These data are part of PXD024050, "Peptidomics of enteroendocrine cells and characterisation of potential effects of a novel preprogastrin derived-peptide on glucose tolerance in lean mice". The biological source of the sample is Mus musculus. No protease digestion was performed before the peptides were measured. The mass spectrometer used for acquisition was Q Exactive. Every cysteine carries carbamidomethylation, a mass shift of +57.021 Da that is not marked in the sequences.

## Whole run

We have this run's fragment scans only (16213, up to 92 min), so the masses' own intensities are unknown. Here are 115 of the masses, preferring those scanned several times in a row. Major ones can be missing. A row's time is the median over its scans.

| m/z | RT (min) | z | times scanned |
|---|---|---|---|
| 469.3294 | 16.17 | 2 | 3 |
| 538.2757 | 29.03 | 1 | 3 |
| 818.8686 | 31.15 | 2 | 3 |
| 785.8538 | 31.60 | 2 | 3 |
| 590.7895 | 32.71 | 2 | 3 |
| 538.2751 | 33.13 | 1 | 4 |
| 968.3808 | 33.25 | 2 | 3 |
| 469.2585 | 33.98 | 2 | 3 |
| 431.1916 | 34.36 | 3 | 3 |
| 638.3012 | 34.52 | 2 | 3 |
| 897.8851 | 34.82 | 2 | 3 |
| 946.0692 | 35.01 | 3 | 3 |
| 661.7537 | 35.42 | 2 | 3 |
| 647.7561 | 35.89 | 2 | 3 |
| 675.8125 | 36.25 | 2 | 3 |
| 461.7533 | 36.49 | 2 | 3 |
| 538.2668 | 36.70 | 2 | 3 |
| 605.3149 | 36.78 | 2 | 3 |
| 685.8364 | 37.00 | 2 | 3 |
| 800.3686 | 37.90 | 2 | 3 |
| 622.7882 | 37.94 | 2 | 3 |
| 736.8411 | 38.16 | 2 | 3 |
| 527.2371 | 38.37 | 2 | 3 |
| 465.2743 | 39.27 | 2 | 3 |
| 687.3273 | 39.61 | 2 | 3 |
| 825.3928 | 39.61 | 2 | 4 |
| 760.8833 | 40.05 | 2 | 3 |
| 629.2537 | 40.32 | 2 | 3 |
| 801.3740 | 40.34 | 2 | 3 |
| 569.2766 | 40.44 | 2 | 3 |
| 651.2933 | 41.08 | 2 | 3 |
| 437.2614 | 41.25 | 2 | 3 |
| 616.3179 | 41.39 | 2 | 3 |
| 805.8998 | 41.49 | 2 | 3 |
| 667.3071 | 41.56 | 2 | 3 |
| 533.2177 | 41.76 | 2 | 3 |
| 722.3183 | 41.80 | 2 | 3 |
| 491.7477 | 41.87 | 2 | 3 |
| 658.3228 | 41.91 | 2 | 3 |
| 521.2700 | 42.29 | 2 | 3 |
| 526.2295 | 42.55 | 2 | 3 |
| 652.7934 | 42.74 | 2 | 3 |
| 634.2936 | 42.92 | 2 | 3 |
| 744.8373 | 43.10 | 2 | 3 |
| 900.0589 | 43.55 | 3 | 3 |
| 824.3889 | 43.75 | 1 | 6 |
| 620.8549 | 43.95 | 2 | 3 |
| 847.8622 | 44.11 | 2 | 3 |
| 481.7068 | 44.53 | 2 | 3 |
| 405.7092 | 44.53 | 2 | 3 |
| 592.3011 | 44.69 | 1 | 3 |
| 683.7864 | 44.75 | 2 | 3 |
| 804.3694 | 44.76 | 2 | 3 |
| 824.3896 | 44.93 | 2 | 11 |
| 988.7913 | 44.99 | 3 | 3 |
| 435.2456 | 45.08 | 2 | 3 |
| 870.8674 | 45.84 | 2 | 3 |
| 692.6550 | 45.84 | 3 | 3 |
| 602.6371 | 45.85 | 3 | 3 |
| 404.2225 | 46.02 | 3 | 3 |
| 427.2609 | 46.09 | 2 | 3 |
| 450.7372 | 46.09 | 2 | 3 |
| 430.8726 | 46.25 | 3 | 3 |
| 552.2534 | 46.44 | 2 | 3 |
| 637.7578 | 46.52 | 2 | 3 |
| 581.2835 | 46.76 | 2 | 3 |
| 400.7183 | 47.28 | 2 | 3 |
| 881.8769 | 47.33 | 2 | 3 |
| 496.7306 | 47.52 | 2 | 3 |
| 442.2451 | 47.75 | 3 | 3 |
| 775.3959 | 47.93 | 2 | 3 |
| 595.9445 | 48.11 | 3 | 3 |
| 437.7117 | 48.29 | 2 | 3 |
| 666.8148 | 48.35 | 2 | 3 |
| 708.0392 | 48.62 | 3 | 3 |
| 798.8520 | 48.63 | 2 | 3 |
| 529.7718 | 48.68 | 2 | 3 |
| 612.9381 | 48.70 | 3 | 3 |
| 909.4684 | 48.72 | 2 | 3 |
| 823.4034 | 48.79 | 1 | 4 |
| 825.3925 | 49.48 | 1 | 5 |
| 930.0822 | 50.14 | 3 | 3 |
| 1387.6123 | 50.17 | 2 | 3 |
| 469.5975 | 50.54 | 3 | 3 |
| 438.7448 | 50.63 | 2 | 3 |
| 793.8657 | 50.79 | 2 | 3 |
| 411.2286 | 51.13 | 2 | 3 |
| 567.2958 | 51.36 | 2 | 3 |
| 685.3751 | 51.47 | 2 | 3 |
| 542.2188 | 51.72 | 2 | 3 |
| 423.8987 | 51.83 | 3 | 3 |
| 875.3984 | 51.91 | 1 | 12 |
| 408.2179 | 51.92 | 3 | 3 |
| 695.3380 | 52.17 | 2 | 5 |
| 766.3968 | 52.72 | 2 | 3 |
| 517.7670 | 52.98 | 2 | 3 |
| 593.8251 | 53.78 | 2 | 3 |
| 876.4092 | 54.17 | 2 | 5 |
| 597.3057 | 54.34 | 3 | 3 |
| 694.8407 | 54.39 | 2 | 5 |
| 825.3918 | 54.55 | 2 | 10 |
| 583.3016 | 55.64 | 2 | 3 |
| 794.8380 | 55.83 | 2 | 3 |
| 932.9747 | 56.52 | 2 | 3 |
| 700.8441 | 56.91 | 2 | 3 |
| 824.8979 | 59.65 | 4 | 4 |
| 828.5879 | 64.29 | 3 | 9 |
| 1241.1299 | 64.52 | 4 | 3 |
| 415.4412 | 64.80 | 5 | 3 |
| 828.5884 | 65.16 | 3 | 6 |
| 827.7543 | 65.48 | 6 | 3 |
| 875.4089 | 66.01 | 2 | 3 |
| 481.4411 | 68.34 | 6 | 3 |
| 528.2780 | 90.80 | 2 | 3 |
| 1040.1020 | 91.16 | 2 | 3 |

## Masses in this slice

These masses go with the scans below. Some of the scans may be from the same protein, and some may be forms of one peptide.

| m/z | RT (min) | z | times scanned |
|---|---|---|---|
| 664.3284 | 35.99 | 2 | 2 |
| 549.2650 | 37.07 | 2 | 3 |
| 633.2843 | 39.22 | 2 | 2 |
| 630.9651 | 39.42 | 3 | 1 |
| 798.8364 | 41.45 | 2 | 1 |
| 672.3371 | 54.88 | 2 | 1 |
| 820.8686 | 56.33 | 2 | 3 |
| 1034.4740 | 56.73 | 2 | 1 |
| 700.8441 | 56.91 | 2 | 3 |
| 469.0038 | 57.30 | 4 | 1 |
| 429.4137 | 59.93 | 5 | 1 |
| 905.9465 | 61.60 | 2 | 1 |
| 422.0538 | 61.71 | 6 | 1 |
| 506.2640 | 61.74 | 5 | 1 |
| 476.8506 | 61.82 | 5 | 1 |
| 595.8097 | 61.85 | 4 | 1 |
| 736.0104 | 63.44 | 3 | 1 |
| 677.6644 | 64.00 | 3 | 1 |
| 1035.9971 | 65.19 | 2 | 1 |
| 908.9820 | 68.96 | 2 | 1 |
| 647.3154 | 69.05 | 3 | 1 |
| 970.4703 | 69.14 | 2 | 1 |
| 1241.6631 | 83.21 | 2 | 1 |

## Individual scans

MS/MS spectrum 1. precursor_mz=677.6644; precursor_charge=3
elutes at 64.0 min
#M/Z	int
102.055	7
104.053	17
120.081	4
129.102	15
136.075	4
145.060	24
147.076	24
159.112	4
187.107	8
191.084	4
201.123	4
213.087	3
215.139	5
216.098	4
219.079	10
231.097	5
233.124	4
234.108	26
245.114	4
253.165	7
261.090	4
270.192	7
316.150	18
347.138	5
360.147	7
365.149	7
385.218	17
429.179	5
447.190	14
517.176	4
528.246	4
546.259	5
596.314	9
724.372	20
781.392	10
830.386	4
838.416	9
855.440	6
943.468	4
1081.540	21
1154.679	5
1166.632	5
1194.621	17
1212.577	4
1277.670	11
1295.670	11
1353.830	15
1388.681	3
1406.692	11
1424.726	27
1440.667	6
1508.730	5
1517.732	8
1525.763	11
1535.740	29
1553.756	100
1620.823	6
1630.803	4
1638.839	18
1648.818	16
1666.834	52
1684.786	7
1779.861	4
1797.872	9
Fragment matches:
- 147.076: y2+ +GA
- 234.108: y3+ +S
- 365.149: y4+ +M
- 270.192: b2+ +IR
- 385.218: b3+ +D
- 596.314: b5+ +PN
- 724.372: b6+ +Q
- 781.392: b7+ +G
- 838.416: b8+ +G
- 1081.540: b10+ +KD
- 1194.621: b11+ +I
- 1295.670: b12+ +T
- 1553.756: b14+ +EE
- 1666.834: b15+ +I
- 1797.872: b16+ +M
- 216.098: y3-H2O+
- 347.138: y4-H2O+
- 253.165: b2-NH3+
- 233.124: b4-NH3++
- 1406.692: b13-H2O+
- 1535.740: b14-H2O+
- 1648.818: b15-H2O+
- 1779.861: b16-H2O+
- 1166.632: a11+
- 1525.763: a14+
- 1638.839: a15+
- 145.060: int. SG
- 191.084: int. MS-CO
- 213.087: int. DP
- 215.139: int. IT
- 219.079: int. MS
- 231.097: int. TE
- 102.055: imm(E)
- 104.053: imm(M)
Peptide: IRDPNQGGKDITEEIMSGA
ID confidence: firm
Source protein: Eukaryotic translation initiation factor 4 gamma 1 (Eif4g1, Q6NZJ6)

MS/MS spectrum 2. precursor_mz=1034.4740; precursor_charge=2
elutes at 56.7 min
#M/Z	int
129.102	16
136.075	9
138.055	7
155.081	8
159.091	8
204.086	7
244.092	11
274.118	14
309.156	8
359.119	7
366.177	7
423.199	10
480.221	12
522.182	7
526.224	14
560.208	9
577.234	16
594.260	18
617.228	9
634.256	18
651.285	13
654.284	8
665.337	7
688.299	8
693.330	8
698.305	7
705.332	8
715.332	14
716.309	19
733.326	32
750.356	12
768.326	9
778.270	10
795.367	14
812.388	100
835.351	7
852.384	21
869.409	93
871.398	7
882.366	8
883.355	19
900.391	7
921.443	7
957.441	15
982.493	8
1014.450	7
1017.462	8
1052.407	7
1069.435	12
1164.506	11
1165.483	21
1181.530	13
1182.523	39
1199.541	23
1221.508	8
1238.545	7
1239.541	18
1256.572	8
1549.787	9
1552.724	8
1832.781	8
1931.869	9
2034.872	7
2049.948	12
Fragment matches:
- 715.332: y7+
- 812.388: y8+ +P
- 869.409: y9+ +G
- 982.493: y10+ +I
- 1199.541: b10+
- 1256.572: b11+ +G
- 698.305: y7-NH3+
- 795.367: y8-NH3+
- 852.384: y9-NH3+
- 526.224: b5-NH3+
- 654.284: b6-NH3+
- 768.326: b7-NH3+
- 882.366: b8-H2O+
- 883.355: b8-NH3+
- 1069.435: b9-NH3+
- 1181.530: b10-H2O+
- 1182.523: b10-NH3+
- 1238.545: b11-H2O+
- 1239.541: b11-NH3+
- 1832.781: b17-NH3+
- 1931.869: b18-NH3+
- 155.081: int. GP
- 244.092: int. DQ
- 309.156: int. PPN
- 366.177: int. GPPN
- 423.199: int. PPNN
- 594.260: int. PPNNNG
- 159.091: imm(W)
Peptide: QNGKDQNDWIGPPNNNGVT
ID confidence: good
Source protein: Pancreatic alpha-amylase 2a5 (Amy2a5, P00688)

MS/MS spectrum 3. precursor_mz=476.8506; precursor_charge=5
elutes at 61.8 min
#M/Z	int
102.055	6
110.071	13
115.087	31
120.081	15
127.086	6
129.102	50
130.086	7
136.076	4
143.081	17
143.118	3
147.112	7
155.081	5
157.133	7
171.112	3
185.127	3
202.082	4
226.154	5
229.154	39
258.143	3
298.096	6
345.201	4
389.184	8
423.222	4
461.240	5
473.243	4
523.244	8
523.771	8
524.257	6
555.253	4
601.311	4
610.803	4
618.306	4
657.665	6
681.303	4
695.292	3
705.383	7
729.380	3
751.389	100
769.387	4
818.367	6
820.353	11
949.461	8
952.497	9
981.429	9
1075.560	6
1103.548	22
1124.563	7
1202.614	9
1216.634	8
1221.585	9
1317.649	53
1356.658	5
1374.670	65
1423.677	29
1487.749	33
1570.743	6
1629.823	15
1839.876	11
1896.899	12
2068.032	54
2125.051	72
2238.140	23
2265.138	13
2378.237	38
Fragment matches:
- 229.154: y2+ +PL
- 389.184: y3+ +C
- 751.389: y6+ +PKH
- 1570.743: y15+
- 657.665: y19+++
- 2068.032: y20+ +P
- 2125.051: y21+ +G
- 2238.140: y22+ +L
- 143.081: b2+ +AA
- 1629.823: b18+
- 115.087: a2+
- 473.243: precursor-H2O^5
- 127.086: int. GP-CO
- 143.118: int. LG-CO
- 155.081: int. GP
- 157.133: int. AL-CO
- 171.112: int. LG
- 185.127: int. AL
- 226.154: int. KP
- 298.096: int. HC
- 523.244: int. PKHC
- 102.055: imm(E)
- 110.071: imm(H)
Peptide: AALGPGSKKPEGAGHVGDPKHCPL
ID confidence: good
Source protein: RIKEN cDNA 2200002D01 gene (2200002D01Rik, Q9D809)

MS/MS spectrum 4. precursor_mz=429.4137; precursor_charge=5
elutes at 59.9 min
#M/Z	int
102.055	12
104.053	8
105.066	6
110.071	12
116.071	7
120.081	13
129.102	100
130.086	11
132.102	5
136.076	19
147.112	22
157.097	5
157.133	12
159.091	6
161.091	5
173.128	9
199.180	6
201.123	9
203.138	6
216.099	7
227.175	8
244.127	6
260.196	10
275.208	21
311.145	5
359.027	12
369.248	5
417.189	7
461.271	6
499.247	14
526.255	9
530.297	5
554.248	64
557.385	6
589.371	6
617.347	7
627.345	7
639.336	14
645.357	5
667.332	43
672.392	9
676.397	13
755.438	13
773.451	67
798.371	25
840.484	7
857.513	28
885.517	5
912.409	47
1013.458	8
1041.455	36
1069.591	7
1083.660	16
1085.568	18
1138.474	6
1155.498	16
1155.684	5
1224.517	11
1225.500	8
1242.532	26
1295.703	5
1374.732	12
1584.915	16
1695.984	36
Fragment matches:
- 147.112: y1+ +K
- 275.208: y2+ +K
- 461.271: y4+ +AD
- 589.371: y5+ +K
- 676.397: y6+ +S
- 773.451: y7+ +P
- 417.189: b3+ +RME
- 554.248: b4+ +H
- 667.332: b5+ +I
- 798.371: b6+ +M
- 912.409: b7+ +N
- 1041.455: b8+ +E
- 1155.498: b9+ +N
- 1242.532: b10+ +S
- 129.102: y1-H2O+
- 130.086: y1-NH3+
- 755.438: y7-H2O+
- 1138.474: b9-NH3+
- 1224.517: b10-H2O+
- 1225.500: b10-NH3+
- 526.255: a4+
- 639.336: a5+
- 1013.458: a8+
- 216.099: int. SQ
- 244.127: int. DK
- 499.247: int. PSKAD
- 627.345: int. PSKADK
- 102.055: imm(E)
- 104.053: imm(M)
- 110.071: imm(H)
Peptide: RMEHIMNENSQPSKADKK
ID confidence: firm
Source protein: Small integral membrane protein 24 (Smim24, Q0VG18)

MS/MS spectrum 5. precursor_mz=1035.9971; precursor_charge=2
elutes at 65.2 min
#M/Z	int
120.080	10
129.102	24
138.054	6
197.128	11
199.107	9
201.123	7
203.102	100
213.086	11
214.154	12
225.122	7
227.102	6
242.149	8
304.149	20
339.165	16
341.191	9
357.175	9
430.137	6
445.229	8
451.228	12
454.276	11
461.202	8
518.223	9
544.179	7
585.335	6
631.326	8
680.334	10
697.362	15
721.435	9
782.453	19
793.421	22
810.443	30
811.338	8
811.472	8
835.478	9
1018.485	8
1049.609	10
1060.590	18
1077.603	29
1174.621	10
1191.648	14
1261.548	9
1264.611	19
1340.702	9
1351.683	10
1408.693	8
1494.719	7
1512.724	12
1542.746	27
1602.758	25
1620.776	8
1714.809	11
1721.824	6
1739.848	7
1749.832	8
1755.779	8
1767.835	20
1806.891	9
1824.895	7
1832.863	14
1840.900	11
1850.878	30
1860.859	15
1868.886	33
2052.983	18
Fragment matches:
- 203.102: y2+ +PS
- 304.149: y3+ +T
- 1261.548: y12+
- 1714.809: y16+
- 242.149: b2+ +QL
- 357.175: b3+ +D
- 697.362: b6+ +PSR
- 810.443: b7+ +L
- 1077.603: b10+ +PGI
- 1191.648: b11+ +N
- 1351.683: b12+ +C
- 1408.693: b13+ +G
- 1620.776: b15+ +PD
- 1767.835: b16+ +F
- 1868.886: b17+ +T
- 1512.724: y14-H2O+
- 225.122: b2-NH3+
- 339.165: b3-H2O+
- 680.334: b6-NH3+
- 793.421: b7-NH3+
- 1174.621: b11-NH3+
- 1602.758: b15-H2O+
- 1749.832: b16-H2O+
- 1850.878: b17-H2O+
- 214.154: a2+
- 782.453: a7+
- 1049.609: a10+
- 1739.848: a16+
- 1840.900: a17+
- 199.107: int. TP
- 213.086: int. DP
- 341.191: int. PSR
- 430.137: int. CGPD
- 454.276: int. PSRL
- 461.202: int. PDFT
- 120.080: imm(F)
Peptide: QLDPSRLPGINCGPDFTPS
ID confidence: firm
Source protein: Eukaryotic translation initiation factor 4 gamma 1 (Eif4g1, Q6NZJ6)

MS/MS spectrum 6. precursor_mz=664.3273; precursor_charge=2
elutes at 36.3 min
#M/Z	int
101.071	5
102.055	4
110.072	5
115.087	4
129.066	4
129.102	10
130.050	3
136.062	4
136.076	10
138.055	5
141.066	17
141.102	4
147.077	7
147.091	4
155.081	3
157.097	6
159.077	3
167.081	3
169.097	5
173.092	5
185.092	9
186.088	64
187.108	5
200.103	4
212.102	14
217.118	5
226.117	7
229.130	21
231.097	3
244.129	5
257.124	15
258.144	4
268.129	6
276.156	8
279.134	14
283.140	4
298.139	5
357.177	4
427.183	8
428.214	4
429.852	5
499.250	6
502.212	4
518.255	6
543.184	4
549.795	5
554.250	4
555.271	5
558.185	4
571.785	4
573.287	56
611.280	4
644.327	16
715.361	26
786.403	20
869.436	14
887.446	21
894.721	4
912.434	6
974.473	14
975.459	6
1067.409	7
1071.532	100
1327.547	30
Fragment matches:
- 276.156: y2+ +EK
- 573.287: y5+ +PAE
- 644.327: y6+ +A
- 715.361: y7+ +A
- 786.403: y8+ +A
- 887.446: y9+ +T
- 974.473: y10+ +S
- 1071.532: y11+ +P
- 571.785: y12++ +A
- 186.088: b3+ +GGA
- 257.124: b4+ +A
- 129.102: y1-H2O+
- 258.144: y2-H2O+
- 555.271: y5-H2O+
- 869.436: y9-H2O+
- 229.130: a4+
- 101.071: int. GA-CO
- 129.066: int. GA
- 141.102: int. AP-CO
- 155.081: int. TA-H2O
- 157.097: int. PS-CO
- 167.081: int. PS-H2O
- 169.097: int. AP
- 173.092: int. TA
- 185.092: int. PS
- 200.103: int. GAA
- 226.117: int. TAA-H2O
- 244.129: int. TAA
- 298.139: int. PAE
- 357.177: int. APST
- 427.183: int. PAEE
- 428.214: int. PSTAA
- 499.250: int. PSTAAA
- 102.055: imm(E)
Peptide: GGAAPSTAAAPAEEK
ID confidence: firm
Source protein: Large ribosomal subunit protein P1 (Rplp1, P47955)

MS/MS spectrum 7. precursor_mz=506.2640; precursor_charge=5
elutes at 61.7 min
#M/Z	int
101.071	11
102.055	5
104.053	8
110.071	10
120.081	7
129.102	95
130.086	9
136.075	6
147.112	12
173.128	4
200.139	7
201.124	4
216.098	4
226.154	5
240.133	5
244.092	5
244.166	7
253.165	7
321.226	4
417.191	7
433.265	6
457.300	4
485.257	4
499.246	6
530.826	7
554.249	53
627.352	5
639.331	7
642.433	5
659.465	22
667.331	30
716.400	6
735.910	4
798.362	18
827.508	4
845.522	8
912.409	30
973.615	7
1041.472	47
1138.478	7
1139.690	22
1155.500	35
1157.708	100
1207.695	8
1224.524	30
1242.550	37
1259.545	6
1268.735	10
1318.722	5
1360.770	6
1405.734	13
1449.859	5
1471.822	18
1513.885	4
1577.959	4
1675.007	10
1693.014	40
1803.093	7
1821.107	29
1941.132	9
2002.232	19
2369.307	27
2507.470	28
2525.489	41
Relative to scan 4, this peptide measures about 384.25 Da heavier. Shared peaks include that scan's b4+, b5+, b6+, b7+, b8+, b9+, b10+ and y1+. Shifted by that mass: scan 4's y2+ to 659.465 (y5+ here), y4+ to 845.522 (y7+ here), y5+ to 973.615 (y8+ here), y7+ to 1157.708 (y10+ here).
Fragment matches:
- 147.112: y1+ +K
- 659.465: y5+
- 845.522: y7+ +AD
- 973.615: y8+ +K
- 530.826: y9++ +S
- 1157.708: y10+ +P
- 417.191: b3+ +RME
- 554.249: b4+ +H
- 667.331: b5+ +I
- 798.362: b6+ +M
- 912.409: b7+ +N
- 1041.472: b8+ +E
- 1155.500: b9+ +N
- 1242.550: b10+ +S
- 129.102: y1-H2O+
- 130.086: y1-NH3+
- 642.433: y5-NH3+
- 827.508: y7-H2O+
- 1139.690: y10-H2O+
- 1268.735: y11-NH3+
- 1138.478: b9-NH3+
- 1224.524: b10-H2O+
- 200.139: int. KA
- 216.098: int. SQ
- 244.092: int. NE
- 101.071: imm(Q)
- 102.055: imm(E)
- 104.053: imm(M)
- 110.071: imm(H)
Peptide: RMEHIMNENSQPSKADKKQKK
ID confidence: firm
Source protein: Small integral membrane protein 24 (Smim24, Q0VG18)

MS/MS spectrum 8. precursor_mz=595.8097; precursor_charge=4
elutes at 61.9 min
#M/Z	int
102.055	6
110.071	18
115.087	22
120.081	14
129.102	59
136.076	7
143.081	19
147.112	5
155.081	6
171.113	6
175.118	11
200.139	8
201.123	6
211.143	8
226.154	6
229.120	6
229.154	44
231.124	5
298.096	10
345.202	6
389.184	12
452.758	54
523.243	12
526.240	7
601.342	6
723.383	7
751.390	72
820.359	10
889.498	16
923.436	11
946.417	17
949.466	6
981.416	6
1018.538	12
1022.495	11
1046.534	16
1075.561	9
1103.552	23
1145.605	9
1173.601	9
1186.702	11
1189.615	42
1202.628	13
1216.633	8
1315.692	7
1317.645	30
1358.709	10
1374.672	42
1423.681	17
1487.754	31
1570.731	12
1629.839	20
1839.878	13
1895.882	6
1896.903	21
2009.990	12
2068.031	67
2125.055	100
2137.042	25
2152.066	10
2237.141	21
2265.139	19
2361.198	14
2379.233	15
Same neutral mass as scan 3, in a different charge state and at about the same time. Recurring here: that scan's b2+, b18+, y2+, y3+, y6+, y15+, y20+ and y21+.
Fragment matches:
- 229.154: y2+ +PL
- 389.184: y3+ +C
- 526.240: y4+ +H
- 751.390: y6+ +PK
- 923.436: y8+ +GD
- 1570.731: y15+
- 2068.031: y20+
- 2125.055: y21+ +G
- 143.081: b2+ +AA
- 1358.709: b15+
- 1629.839: b18+ +VGD
- 2152.066: b22+
- 211.143: y2-H2O+
- 115.087: a2+
- 523.243: int. PKHC
- 102.055: imm(E)
- 110.071: imm(H)
Peptide: AALGPGSKKPEGAGHVGDPKHCPL
ID confidence: good
Source protein: RIKEN cDNA 2200002D01 gene (2200002D01Rik, Q9D809)

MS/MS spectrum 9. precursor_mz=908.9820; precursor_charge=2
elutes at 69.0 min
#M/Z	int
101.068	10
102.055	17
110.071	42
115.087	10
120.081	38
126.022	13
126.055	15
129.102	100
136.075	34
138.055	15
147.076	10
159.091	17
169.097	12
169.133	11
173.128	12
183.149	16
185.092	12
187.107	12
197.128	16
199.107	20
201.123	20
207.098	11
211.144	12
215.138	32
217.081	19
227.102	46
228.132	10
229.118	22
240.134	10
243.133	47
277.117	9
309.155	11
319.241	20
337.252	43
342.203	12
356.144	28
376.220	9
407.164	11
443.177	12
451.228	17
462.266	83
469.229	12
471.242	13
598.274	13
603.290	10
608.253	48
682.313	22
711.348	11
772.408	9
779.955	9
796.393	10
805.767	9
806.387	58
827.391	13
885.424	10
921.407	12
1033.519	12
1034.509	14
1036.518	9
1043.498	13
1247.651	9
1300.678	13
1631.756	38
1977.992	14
Fragment matches:
- 608.253: y5+
- 1033.519: y9+
- 1247.651: y11+ +TL
- 243.133: b2+ +LE
- 342.203: b3+ +V
- 471.242: b4+ +E
- 277.117: y2-H2O+
- 215.138: a2+
- 102.055: imm(E)
- 120.081: imm(F)
Peptide: LEVEVTLSKPIPESEF
ID confidence: good
Source protein: Eukaryotic translation initiation factor 4 gamma 1 (Eif4g1, Q6NZJ6)

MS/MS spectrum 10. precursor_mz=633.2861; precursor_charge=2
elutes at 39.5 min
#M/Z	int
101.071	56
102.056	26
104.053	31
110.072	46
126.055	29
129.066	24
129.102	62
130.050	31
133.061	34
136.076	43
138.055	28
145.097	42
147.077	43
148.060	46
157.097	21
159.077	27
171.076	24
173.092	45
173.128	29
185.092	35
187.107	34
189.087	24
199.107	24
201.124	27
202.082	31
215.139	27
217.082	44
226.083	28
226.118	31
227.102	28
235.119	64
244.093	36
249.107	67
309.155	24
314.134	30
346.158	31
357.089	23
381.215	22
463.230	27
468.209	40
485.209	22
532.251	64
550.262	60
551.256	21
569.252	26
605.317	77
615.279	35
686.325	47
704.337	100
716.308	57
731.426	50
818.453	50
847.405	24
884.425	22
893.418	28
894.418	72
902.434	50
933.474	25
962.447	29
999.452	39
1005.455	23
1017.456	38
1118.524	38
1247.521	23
Fragment matches:
- 148.060: y1+ +E
- 249.107: y2+ +T
- 716.308: y7+
- 235.119: b2+ +HP
- 463.230: b4+ +EV
- 550.262: b5+ +S
- 704.337: b7+ +PG
- 902.434: b9+ +PT
- 1017.456: b10+ +D
- 1118.524: b11+ +T
- 130.050: y1-H2O+
- 532.251: b5-H2O+
- 686.325: b7-H2O+
- 884.425: b9-H2O+
- 999.452: b10-H2O+
- 314.134: int. PTD
- 468.209: int. PGPTD
- 569.252: int. PGPTDT
- 102.056: imm(E)
- 110.072: imm(H)
Peptide: HPEVSPGPTDTE
ID confidence: firm
Source protein: Carbamoyl-phosphate synthase [ammonia], mitochondrial (Cps1, Q8C196)

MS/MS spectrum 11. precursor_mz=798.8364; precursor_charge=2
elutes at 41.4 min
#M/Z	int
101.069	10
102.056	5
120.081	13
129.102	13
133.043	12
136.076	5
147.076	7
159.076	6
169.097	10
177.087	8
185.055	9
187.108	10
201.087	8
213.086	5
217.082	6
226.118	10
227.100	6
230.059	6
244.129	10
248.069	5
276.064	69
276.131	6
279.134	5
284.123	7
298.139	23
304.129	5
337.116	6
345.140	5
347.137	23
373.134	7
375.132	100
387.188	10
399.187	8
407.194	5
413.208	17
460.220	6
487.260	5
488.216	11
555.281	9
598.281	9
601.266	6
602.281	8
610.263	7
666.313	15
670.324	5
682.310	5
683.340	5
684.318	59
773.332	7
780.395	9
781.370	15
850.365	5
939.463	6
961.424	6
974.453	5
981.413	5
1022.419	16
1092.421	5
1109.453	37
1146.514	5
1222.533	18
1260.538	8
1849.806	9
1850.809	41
Fragment matches:
- 177.087: y2+ +TG
- 337.116: y3+ +C
- 850.365: y8+
- 1022.419: y10+ +GD
- 1109.453: y11+ +S
- 1222.533: y12+ +I
- 276.064: b2+ +CD
- 375.132: b3+ +V
- 488.216: b4+ +I
- 974.453: b9+
- 1146.514: b11+ +DG
- 1260.538: b12+ +N
- 159.076: y2-H2O+
- 1092.421: y11-NH3+
- 133.043: a1+
- 248.069: a2+
- 347.137: a3+
- 460.220: a4+
- 244.129: int. DK
Peptide: CDVISGDKVDGNCTG
ID confidence: firm
Source protein: Pancreatic alpha-amylase 2a5 (Amy2a5, P00688) (or a close relative)

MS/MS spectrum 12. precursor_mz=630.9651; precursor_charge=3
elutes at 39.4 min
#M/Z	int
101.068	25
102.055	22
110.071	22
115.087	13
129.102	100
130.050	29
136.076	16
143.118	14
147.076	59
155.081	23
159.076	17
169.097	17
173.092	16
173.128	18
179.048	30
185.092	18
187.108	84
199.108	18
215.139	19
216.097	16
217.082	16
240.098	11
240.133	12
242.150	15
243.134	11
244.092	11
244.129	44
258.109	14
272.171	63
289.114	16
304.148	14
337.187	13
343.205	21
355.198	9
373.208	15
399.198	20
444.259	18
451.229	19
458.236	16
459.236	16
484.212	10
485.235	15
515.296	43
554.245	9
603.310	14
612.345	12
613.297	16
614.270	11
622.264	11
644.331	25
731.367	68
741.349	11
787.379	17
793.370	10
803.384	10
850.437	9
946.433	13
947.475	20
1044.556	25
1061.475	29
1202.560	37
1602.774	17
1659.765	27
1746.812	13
Fragment matches:
- 187.108: y2+ +PA
- 343.205: y3+ +R
- 444.259: y4+ +T
- 515.296: y5+ +A
- 644.331: y6+ +E
- 731.367: y7+ +S
- 1202.560: y12+
- 1602.774: y17+
- 1659.765: y18+ +G
- 1746.812: y19+ +S
- 289.114: b4+
- 169.097: y2-H2O+
- 793.370: y17-NH3++
- 216.097: int. SGA
- 458.236: int. EATR
- 102.055: imm(E)
Peptide: GSSGGSGAKPSDTASEATRPA
ID confidence: firm
Source protein: Eukaryotic translation initiation factor 4 gamma 1 (Eif4g1, Q6NZJ6)

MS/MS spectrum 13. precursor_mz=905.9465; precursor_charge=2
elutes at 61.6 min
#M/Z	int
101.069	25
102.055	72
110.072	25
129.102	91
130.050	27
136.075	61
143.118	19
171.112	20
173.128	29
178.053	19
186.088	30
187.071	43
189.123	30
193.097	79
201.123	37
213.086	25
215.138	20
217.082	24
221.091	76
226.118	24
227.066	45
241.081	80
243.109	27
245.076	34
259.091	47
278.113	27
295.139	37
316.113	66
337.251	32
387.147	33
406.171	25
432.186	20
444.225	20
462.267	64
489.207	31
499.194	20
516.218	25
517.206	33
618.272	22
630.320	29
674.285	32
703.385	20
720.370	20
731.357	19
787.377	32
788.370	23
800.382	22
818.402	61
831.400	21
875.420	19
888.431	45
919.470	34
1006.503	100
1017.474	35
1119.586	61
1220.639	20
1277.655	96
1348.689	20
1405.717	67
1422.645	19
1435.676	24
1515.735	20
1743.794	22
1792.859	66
Fragment matches:
- 189.123: y2+ +GI
- 919.470: y9+
- 1006.503: y10+ +S
- 1119.586: y11+ +L
- 1220.639: y12+ +T
- 1277.655: y13+ +G
- 1348.689: y14+ +A
- 1405.717: y15+ +G
- 221.091: b2+ +GY
- 278.113: b3+ +G
- 406.171: b4+ +Q
- 1422.645: b15+
- 171.112: y2-H2O+
- 630.320: y13-H2O++
- 516.218: b6-H2O+
- 517.206: b6-NH3+
- 674.285: b8-H2O+
- 787.377: b9-H2O+
- 193.097: a2+
- 186.088: int. GAG
- 243.109: int. GQG
- 102.055: imm(E)
- 136.075: imm(Y)
Peptide: GYGQGAGTLSTDKGESLGI
ID confidence: firm
Source protein: Cysteine and glycine-rich protein 1 (Csrp1, P97315)

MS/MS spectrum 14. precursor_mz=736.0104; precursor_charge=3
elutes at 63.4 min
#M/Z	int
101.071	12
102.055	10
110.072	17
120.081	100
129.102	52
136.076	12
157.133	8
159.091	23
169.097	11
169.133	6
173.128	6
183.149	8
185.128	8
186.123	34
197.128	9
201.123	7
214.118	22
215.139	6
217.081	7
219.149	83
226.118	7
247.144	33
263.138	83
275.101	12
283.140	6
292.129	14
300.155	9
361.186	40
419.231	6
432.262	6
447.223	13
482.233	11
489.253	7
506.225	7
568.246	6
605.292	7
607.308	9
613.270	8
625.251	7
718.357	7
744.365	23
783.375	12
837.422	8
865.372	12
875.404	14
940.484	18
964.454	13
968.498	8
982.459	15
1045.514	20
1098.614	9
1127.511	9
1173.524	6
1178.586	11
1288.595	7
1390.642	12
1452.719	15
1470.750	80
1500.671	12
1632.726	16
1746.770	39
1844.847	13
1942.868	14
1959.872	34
Fragment matches:
- 263.138: y2+ +PF
- 607.308: y5+ +ESK
- 744.365: y6+ +H
- 875.404: y7+ +M
- 1045.514: y9+ +GI
- 1288.595: y11+ +NE
- 1632.726: y14+ +DQT
- 1746.770: y15+ +N
- 1959.872: y17+ +NV
- 247.144: b2+ +FV
- 361.186: b3+ +N
- 1500.671: y13-NH3+
- 865.372: y15-NH3++
- 1942.868: y17-NH3+
- 219.149: a2+
- 186.123: int. VN-CO
- 214.118: int. VN
- 217.081: int. ES
- 300.155: int. EGI
- 482.233: int. HESK
- 101.071: imm(Q)
- 102.055: imm(E)
- 110.072: imm(H)
- 120.081: imm(F)
Peptide: FVNVNDQTNEGIMHESKPF
ID confidence: firm
Source protein: Carbamoyl-phosphate synthase [ammonia], mitochondrial (Cps1, Q8C196)

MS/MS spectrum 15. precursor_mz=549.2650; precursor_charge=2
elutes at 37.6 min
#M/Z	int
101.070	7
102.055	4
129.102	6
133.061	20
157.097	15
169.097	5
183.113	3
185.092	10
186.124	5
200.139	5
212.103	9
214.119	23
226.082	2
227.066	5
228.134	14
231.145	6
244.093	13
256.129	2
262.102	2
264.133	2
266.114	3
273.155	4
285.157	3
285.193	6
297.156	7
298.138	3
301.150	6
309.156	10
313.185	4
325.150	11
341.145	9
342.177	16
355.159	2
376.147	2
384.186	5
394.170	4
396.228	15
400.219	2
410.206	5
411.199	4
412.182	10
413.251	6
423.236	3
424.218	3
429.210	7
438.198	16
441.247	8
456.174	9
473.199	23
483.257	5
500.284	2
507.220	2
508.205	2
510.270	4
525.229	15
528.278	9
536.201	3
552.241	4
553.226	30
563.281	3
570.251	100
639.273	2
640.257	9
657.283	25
Fragment matches:
- 133.061: y1+ +N
- 262.102: y2+ +E
- 376.147: y3+ +N
- 473.199: y4+ +P
- 570.251: y5+ +P
- 657.283: y6+ +S
- 214.119: b3+ +GGV
- 342.177: b4+ +Q
- 441.247: b5+ +V
- 528.278: b6+ +S
- 244.093: y2-H2O+
- 456.174: y4-NH3+
- 552.241: y5-H2O+
- 553.226: y5-NH3+
- 639.273: y6-H2O+
- 640.257: y6-NH3+
- 325.150: b4-NH3+
- 423.236: b5-H2O+
- 424.218: b5-NH3+
- 510.270: b6-H2O+
- 186.124: a3+
- 413.251: a5+
- 500.284: a6+
- 129.102: int. GV-CO
- 157.097: int. GV
- 185.092: int. SP
- 200.139: int. VQ-CO
- 212.103: int. PN
- 228.134: int. VQ
- 285.157: int. GVQ
- 309.156: int. PPN
- 341.145: int. PNE
- 438.198: int. PPNE
- 101.070: imm(Q)
- 102.055: imm(E)
Peptide: GGVQVSPPNEN
ID confidence: firm
Source protein: Pancreatic alpha-amylase 2a5 (Amy2a5, P00688)

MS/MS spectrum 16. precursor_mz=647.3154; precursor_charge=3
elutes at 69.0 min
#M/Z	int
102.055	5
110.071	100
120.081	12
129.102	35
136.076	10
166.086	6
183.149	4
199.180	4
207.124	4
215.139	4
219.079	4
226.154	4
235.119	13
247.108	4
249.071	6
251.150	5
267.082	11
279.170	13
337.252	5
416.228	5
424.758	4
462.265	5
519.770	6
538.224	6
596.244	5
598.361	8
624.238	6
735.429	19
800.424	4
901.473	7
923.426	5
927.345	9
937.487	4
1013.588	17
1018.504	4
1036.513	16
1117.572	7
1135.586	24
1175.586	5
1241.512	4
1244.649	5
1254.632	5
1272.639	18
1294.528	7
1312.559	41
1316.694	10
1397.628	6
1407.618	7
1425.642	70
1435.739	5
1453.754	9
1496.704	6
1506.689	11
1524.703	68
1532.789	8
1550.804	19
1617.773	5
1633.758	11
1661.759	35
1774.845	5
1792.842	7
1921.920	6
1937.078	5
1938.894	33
Fragment matches:
- 166.086: y1+ +F
- 279.170: y2+ +L
- 416.228: y3+ +H
- 1013.588: y9+
- 1316.694: y12+ +TSD
- 1453.754: y13+ +H
- 1550.804: y14+ +P
- 624.238: b5+
- 927.345: b8+ +TSD
- 1241.512: b11+ +GRT
- 1312.559: b12+ +A
- 1425.642: b13+ +I
- 1524.703: b14+ +V
- 1661.759: b15+ +H
- 1774.845: b16+ +L
- 1435.739: y13-H2O+
- 1532.789: y14-H2O+
- 1407.618: b13-H2O+
- 1506.689: b14-H2O+
- 247.108: a2+
- 596.244: a5+
- 1496.704: a14+
- 1633.758: a15+
- 207.124: int. PH-CO
- 235.119: int. PH
- 251.150: int. HL
- 538.224: int. PHTSD
- 110.071: imm(H)
- 120.081: imm(F)
- 136.076: imm(Y)
Peptide: [Gln->pyro-Glu]-QYDPHTSDGRTAIVHLF
ID confidence: firm
Source protein: Pancreatic alpha-amylase 2a5 (Amy2a5, P00688)

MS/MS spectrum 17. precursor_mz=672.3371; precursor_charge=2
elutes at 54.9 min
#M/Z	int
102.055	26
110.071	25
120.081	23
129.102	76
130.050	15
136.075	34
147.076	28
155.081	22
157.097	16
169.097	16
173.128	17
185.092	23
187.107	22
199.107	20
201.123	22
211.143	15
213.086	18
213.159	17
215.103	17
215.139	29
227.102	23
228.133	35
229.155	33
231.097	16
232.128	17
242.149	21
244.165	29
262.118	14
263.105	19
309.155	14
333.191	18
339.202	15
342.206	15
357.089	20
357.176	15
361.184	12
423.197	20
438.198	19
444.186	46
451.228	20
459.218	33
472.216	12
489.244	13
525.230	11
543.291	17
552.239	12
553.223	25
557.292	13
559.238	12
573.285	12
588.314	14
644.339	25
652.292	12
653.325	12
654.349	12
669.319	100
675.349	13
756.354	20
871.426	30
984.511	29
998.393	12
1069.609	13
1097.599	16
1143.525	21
Fragment matches:
- 232.128: y2+ +NV
- 669.319: y6+
- 756.354: y7+ +S
- 262.118: b3+ +FGG
- 361.184: b4+ +V
- 489.244: b5+ +Q
- 588.314: b6+ +V
- 675.349: b7+ +S
- 215.103: y2-NH3+
- 652.292: y6-NH3+
- 472.216: b5-NH3+
- 333.191: a4+
- 102.055: imm(E)
- 120.081: imm(F)
Peptide: FGGVQVSPPNENV
ID confidence: good
Source protein: Pancreatic alpha-amylase 2a5 (Amy2a5, P00688)

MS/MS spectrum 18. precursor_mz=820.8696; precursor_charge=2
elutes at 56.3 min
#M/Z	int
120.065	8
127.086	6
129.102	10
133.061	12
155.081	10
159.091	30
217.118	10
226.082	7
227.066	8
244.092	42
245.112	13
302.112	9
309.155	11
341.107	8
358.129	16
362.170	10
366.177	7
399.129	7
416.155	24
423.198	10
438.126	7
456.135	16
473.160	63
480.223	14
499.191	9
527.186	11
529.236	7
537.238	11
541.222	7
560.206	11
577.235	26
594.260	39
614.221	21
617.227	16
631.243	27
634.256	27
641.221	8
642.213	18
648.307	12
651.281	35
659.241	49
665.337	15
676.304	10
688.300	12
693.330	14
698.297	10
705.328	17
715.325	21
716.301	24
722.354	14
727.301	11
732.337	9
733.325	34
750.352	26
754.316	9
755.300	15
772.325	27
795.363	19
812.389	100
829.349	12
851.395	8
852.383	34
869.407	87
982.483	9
Compared with scan 2, this peptide measures about 427.21 Da lighter. Recurring here: that scan's y7+, y8+, y9+ and y10+. Shifted by that mass: scan 2's b10+ to 772.325 (b6+ here), b11+ to 829.349 (b7+ here).
Fragment matches:
- 120.065: y1+ +T
- 715.325: y7+
- 812.389: y8+ +P
- 869.407: y9+ +G
- 982.483: y10+ +I
- 244.092: b2+ +DQ
- 358.129: b3+ +N
- 473.160: b4+ +D
- 659.241: b5+ +W
- 772.325: b6+ +I
- 829.349: b7+ +G
- 795.363: y8-NH3+
- 851.395: y9-H2O+
- 852.383: y9-NH3+
- 226.082: b2-H2O+
- 227.066: b2-NH3+
- 341.107: b3-NH3+
- 456.135: b4-NH3+
- 641.221: b5-H2O+
- 642.213: b5-NH3+
- 754.316: b6-H2O+
- 755.300: b6-NH3+
- 631.243: a5+
- 127.086: int. GP-CO
- 155.081: int. GP
- 302.112: int. DW
- 309.155: int. PPN
- 366.177: int. GPPN
- 416.155: int. NDW
- 423.198: int. PPNN
- 529.236: int. NDWI
- 537.238: int. PPNNN
- 594.260: int. PPNNNG
- 159.091: imm(W)
Peptide: DQNDWIGPPNNNGVT
ID confidence: firm
Source protein: Pancreatic alpha-amylase 2a5 (Amy2a5, P00688)

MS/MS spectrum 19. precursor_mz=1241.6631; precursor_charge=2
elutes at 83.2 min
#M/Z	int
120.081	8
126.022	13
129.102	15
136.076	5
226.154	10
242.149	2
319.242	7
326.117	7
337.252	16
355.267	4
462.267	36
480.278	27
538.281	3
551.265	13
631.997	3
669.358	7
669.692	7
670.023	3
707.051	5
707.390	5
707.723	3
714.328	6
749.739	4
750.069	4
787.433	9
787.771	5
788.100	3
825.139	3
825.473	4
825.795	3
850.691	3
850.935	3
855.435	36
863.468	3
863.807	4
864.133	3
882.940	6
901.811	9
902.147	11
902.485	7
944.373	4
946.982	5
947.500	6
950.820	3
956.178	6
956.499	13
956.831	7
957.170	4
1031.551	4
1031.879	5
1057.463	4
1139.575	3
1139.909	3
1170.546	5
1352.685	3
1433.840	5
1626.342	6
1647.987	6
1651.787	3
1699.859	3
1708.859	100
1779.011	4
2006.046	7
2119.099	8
Fragment matches: none
Peptide: not identified

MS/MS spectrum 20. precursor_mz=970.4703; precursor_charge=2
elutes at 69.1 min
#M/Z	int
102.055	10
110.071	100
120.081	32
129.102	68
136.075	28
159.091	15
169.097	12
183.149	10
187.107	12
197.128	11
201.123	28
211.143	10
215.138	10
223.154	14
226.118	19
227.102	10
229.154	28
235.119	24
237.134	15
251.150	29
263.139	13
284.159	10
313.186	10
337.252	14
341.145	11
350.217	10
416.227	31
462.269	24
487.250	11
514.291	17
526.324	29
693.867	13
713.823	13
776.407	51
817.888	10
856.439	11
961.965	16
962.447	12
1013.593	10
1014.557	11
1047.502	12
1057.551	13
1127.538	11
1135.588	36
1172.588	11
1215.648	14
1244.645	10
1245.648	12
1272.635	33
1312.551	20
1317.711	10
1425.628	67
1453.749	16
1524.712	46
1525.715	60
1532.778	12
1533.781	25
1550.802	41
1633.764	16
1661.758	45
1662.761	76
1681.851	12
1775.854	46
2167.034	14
Same neutral mass as scan 16, at another charge and at about the same time. Recurring here: that scan's b12+, b13+, b14+, b15+, y3+, y9+, y13+ and y14+.
Fragment matches:
- 416.227: y3+ +HLF
- 1013.593: y9+
- 1215.648: y11+ +SD
- 1453.749: y13+ +HT
- 1550.802: y14+ +P
- 1312.551: b12+
- 1425.628: b13+ +I
- 1524.712: b14+ +V
- 1661.758: b15+ +H
- 1532.778: y14-H2O+
- 1533.781: y14-NH3+
- 1633.764: a15+
- 350.217: int. IVH
- 110.071: imm(H)
- 120.081: imm(F)
- 136.075: imm(Y)
- 1525.715: b14+ iso1
- 1662.761: b15+ iso1
Peptide: [Gln->pyro-Glu]-QYDPHTSDGRTAIVHLF
ID confidence: firm
Source protein: Pancreatic alpha-amylase 2a5 (Amy2a5, P00688)

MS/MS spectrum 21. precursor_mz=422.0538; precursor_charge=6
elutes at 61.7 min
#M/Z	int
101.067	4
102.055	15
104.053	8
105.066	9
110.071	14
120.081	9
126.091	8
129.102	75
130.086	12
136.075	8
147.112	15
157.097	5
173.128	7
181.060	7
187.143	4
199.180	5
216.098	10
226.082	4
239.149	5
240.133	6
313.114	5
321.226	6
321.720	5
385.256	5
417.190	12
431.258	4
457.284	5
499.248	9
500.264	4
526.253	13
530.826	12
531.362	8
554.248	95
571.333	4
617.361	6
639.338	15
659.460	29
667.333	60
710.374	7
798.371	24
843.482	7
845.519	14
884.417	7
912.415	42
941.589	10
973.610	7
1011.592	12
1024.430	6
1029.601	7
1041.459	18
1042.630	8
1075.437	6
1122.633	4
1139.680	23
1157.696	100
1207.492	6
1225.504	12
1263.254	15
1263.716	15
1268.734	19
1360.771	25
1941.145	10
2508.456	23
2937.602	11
The same neutral mass as scan 7, in a different charge state and at about the same time. Recurring here: scan 7's b7+, b8+, y1+, y5+, y7+, y8+, y9++ and y10+.
Fragment matches:
- 147.112: y1+ +K
- 531.362: y4+ +KQK
- 659.460: y5+ +K
- 845.519: y7+ +AD
- 973.610: y8+ +K
- 530.826: y9++ +S
- 1157.696: y10+ +P
- 417.190: b3+ +RME
- 554.248: b4+ +H
- 667.333: b5+ +I
- 798.371: b6+ +M
- 912.415: b7+ +N
- 1041.459: b8+ +E
- 129.102: y1-H2O+
- 130.086: y1-NH3+
- 385.256: y3-H2O+
- 321.720: y5-NH3++
- 1042.630: y9-H2O+
- 1139.680: y10-H2O+
- 1268.734: y11-NH3+
- 1024.430: b8-NH3+
- 1225.504: b10-NH3+
- 526.253: a4+
- 639.338: a5+
- 884.417: a7+
- 216.098: int. SQ
- 499.248: int. PSKAD
- 102.055: imm(E)
- 104.053: imm(M)
- 110.071: imm(H)
Peptide: RMEHIMNENSQPSKADKKQKK
ID confidence: firm
Source protein: Small integral membrane protein 24 (Smim24, Q0VG18)

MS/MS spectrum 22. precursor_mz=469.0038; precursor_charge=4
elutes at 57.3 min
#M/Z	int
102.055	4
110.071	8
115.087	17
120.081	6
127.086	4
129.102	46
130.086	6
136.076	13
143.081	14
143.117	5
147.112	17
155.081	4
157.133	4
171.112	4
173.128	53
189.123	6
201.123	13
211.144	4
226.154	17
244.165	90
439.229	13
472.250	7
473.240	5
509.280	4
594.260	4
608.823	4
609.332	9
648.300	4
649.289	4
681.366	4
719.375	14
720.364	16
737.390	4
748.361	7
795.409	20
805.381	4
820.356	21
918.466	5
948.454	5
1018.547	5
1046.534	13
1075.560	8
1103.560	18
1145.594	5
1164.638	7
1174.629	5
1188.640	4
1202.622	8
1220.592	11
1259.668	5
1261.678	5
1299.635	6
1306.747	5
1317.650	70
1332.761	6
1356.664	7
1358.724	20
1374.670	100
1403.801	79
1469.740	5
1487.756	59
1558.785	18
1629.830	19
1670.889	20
Against scan 8, the neutral mass is about 507.22 Da lighter. Shared peaks include scan 8's b2+, b15+ and b18+. Shifted by that mass: scan 8's y6+ to 244.165 (y2+ here).
Fragment matches:
- 147.112: y1+ +K
- 244.165: y2+ +P
- 143.081: b2+ +AA
- 1164.638: b13+
- 1358.724: b15+ +GH
- 1629.830: b18+ +VGD
- 129.102: y1-H2O+
- 130.086: y1-NH3+
- 226.154: y2-H2O+
- 948.454: y10-H2O+
- 115.087: a2+
- 102.055: imm(E)
- 110.071: imm(H)
Peptide: AALGPGSKKPEGAGHVGDPK
ID confidence: good
Source protein: RIKEN cDNA 2200002D01 gene (2200002D01Rik, Q9D809)

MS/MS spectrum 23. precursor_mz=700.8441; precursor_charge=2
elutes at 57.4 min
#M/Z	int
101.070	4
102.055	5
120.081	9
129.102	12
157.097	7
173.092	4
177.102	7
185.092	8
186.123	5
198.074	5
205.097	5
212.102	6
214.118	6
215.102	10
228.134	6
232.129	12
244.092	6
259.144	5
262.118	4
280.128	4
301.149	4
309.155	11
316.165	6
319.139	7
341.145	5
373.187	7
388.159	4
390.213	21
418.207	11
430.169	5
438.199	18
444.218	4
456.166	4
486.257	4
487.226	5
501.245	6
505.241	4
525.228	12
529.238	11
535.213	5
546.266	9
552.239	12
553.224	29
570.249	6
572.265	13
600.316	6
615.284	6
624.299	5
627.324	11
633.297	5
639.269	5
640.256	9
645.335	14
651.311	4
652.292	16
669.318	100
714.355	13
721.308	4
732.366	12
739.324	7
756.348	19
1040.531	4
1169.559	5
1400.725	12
Against scan 17, this peptide measures about 57.01 Da heavier. Shared peaks include that scan's y2+, y6+ and y7+. Moved by the same mass: scan 17's b3+ to 319.139 (b4+ here), b4+ to 418.207 (b5+ here), b5+ to 546.266 (b6+ here), b6+ to 645.335 (b7+ here), b7+ to 732.366 (b8+ here).
Fragment matches:
- 232.129: y2+ +NV
- 572.265: y5+ +PNE
- 669.318: y6+ +P
- 756.348: y7+ +S
- 205.097: b2+ +GF
- 262.118: b3+ +G
- 319.139: b4+ +G
- 418.207: b5+ +V
- 546.266: b6+ +Q
- 645.335: b7+ +V
- 732.366: b8+ +S
- 1169.559: b12+
- 214.118: y2-H2O+
- 215.102: y2-NH3+
- 651.311: y6-H2O+
- 652.292: y6-NH3+
- 739.324: y7-NH3+
- 529.238: b6-NH3+
- 627.324: b7-H2O+
- 714.355: b8-H2O+
- 177.102: a2+
- 390.213: a5+
- 129.102: int. GV-CO
- 157.097: int. GV
- 185.092: int. SP
- 212.102: int. PN
- 228.134: int. VQ
- 244.092: int. NE
- 309.155: int. PPN
- 341.145: int. PNE
- 438.199: int. PPNE
- 552.239: int. PPNEN
- 101.070: imm(Q)
- 102.055: imm(E)
- 120.081: imm(F)
Peptide: GFGGVQVSPPNENV
ID confidence: firm
Source protein: Pancreatic alpha-amylase 2a5 (Amy2a5, P00688)

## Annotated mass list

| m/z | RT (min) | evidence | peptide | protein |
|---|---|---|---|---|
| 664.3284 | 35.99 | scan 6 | GGAAPSTAAAPAEEK | Rplp1 |
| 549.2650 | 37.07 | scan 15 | GGVQVSPPNEN | Amy2a5 |
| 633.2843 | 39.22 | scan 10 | HPEVSPGPTDTE | Cps1 |
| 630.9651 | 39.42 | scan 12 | GSSGGSGAKPSDTASEATRPA | Eif4g1 |
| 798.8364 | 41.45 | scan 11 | CDVISGDKVDGNCTG | Amy2a5 (or a close relative) |
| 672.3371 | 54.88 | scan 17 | FGGVQVSPPNENV | Amy2a5 |
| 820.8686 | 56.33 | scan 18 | DQNDWIGPPNNNGVT | Amy2a5 |
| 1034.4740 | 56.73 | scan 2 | QNGKDQNDWIGPPNNNGVT | Amy2a5 |
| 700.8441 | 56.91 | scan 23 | GFGGVQVSPPNENV | Amy2a5 |
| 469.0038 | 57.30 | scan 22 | AALGPGSKKPEGAGHVGDPK | RIKEN cDNA 2200002D01 gene (Q9D809) |
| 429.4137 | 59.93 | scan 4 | RMEHIMNENSQPSKADKK | Smim24 |
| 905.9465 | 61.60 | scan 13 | GYGQGAGTLSTDKGESLGI | Csrp1 |
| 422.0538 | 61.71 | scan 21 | RMEHIMNENSQPSKADKKQKK | Smim24 |
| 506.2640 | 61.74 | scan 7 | RMEHIMNENSQPSKADKKQKK | Smim24 |
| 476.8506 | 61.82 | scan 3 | AALGPGSKKPEGAGHVGDPKHCPL | RIKEN cDNA 2200002D01 gene (Q9D809) |
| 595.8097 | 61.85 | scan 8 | AALGPGSKKPEGAGHVGDPKHCPL | RIKEN cDNA 2200002D01 gene (Q9D809) |
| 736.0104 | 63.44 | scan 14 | FVNVNDQTNEGIMHESKPF | Cps1 |
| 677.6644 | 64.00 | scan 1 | IRDPNQGGKDITEEIMSGA | Eif4g1 |
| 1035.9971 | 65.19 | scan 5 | QLDPSRLPGINCGPDFTPS | Eif4g1 |
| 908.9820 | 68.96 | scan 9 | LEVEVTLSKPIPESEF | Eif4g1 |
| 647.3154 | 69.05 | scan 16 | [Gln->pyro-Glu]-QYDPHTSDGRTAIVHLF | Amy2a5 |
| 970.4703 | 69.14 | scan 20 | [Gln->pyro-Glu]-QYDPHTSDGRTAIVHLF | Amy2a5 |
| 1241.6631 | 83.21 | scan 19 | not assigned | - |

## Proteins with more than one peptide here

- Scans 1, 5, 9 and 12: 4 peptides of Eukaryotic translation initiation factor 4 gamma 1 (Eif4g1, Q6NZJ6). These scans cover residues 189-207, 334-349, 655-673 and 1100-1120 of its 1600 residues.
- Scans 2, 11, 15, 16, 17, 18, 20 and 23: 7 peptides of Pancreatic alpha-amylase 2a5 (Amy2a5, P00688). These scans cover residues 16-32, 51-64, 361-379 and 462-476 of its 508 residues. 1 of the peptides could also come from a close relative.
- Scans 3, 8 and 22: 2 peptides of RIKEN cDNA 2200002D01 gene (2200002D01Rik, Q9D809). These scans cover residues 7-30 of its 114 residues.
- Scans 4, 7 and 21: 2 peptides of Small integral membrane protein 24 (Smim24, Q0VG18). These scans cover residues 69-89 of its 120 residues.
- Scans 10 and 14: 2 peptides of Carbamoyl-phosphate synthase [ammonia], mitochondrial (Cps1, Q8C196). These scans cover residues 353-371 and 377-388 of its 1500 residues.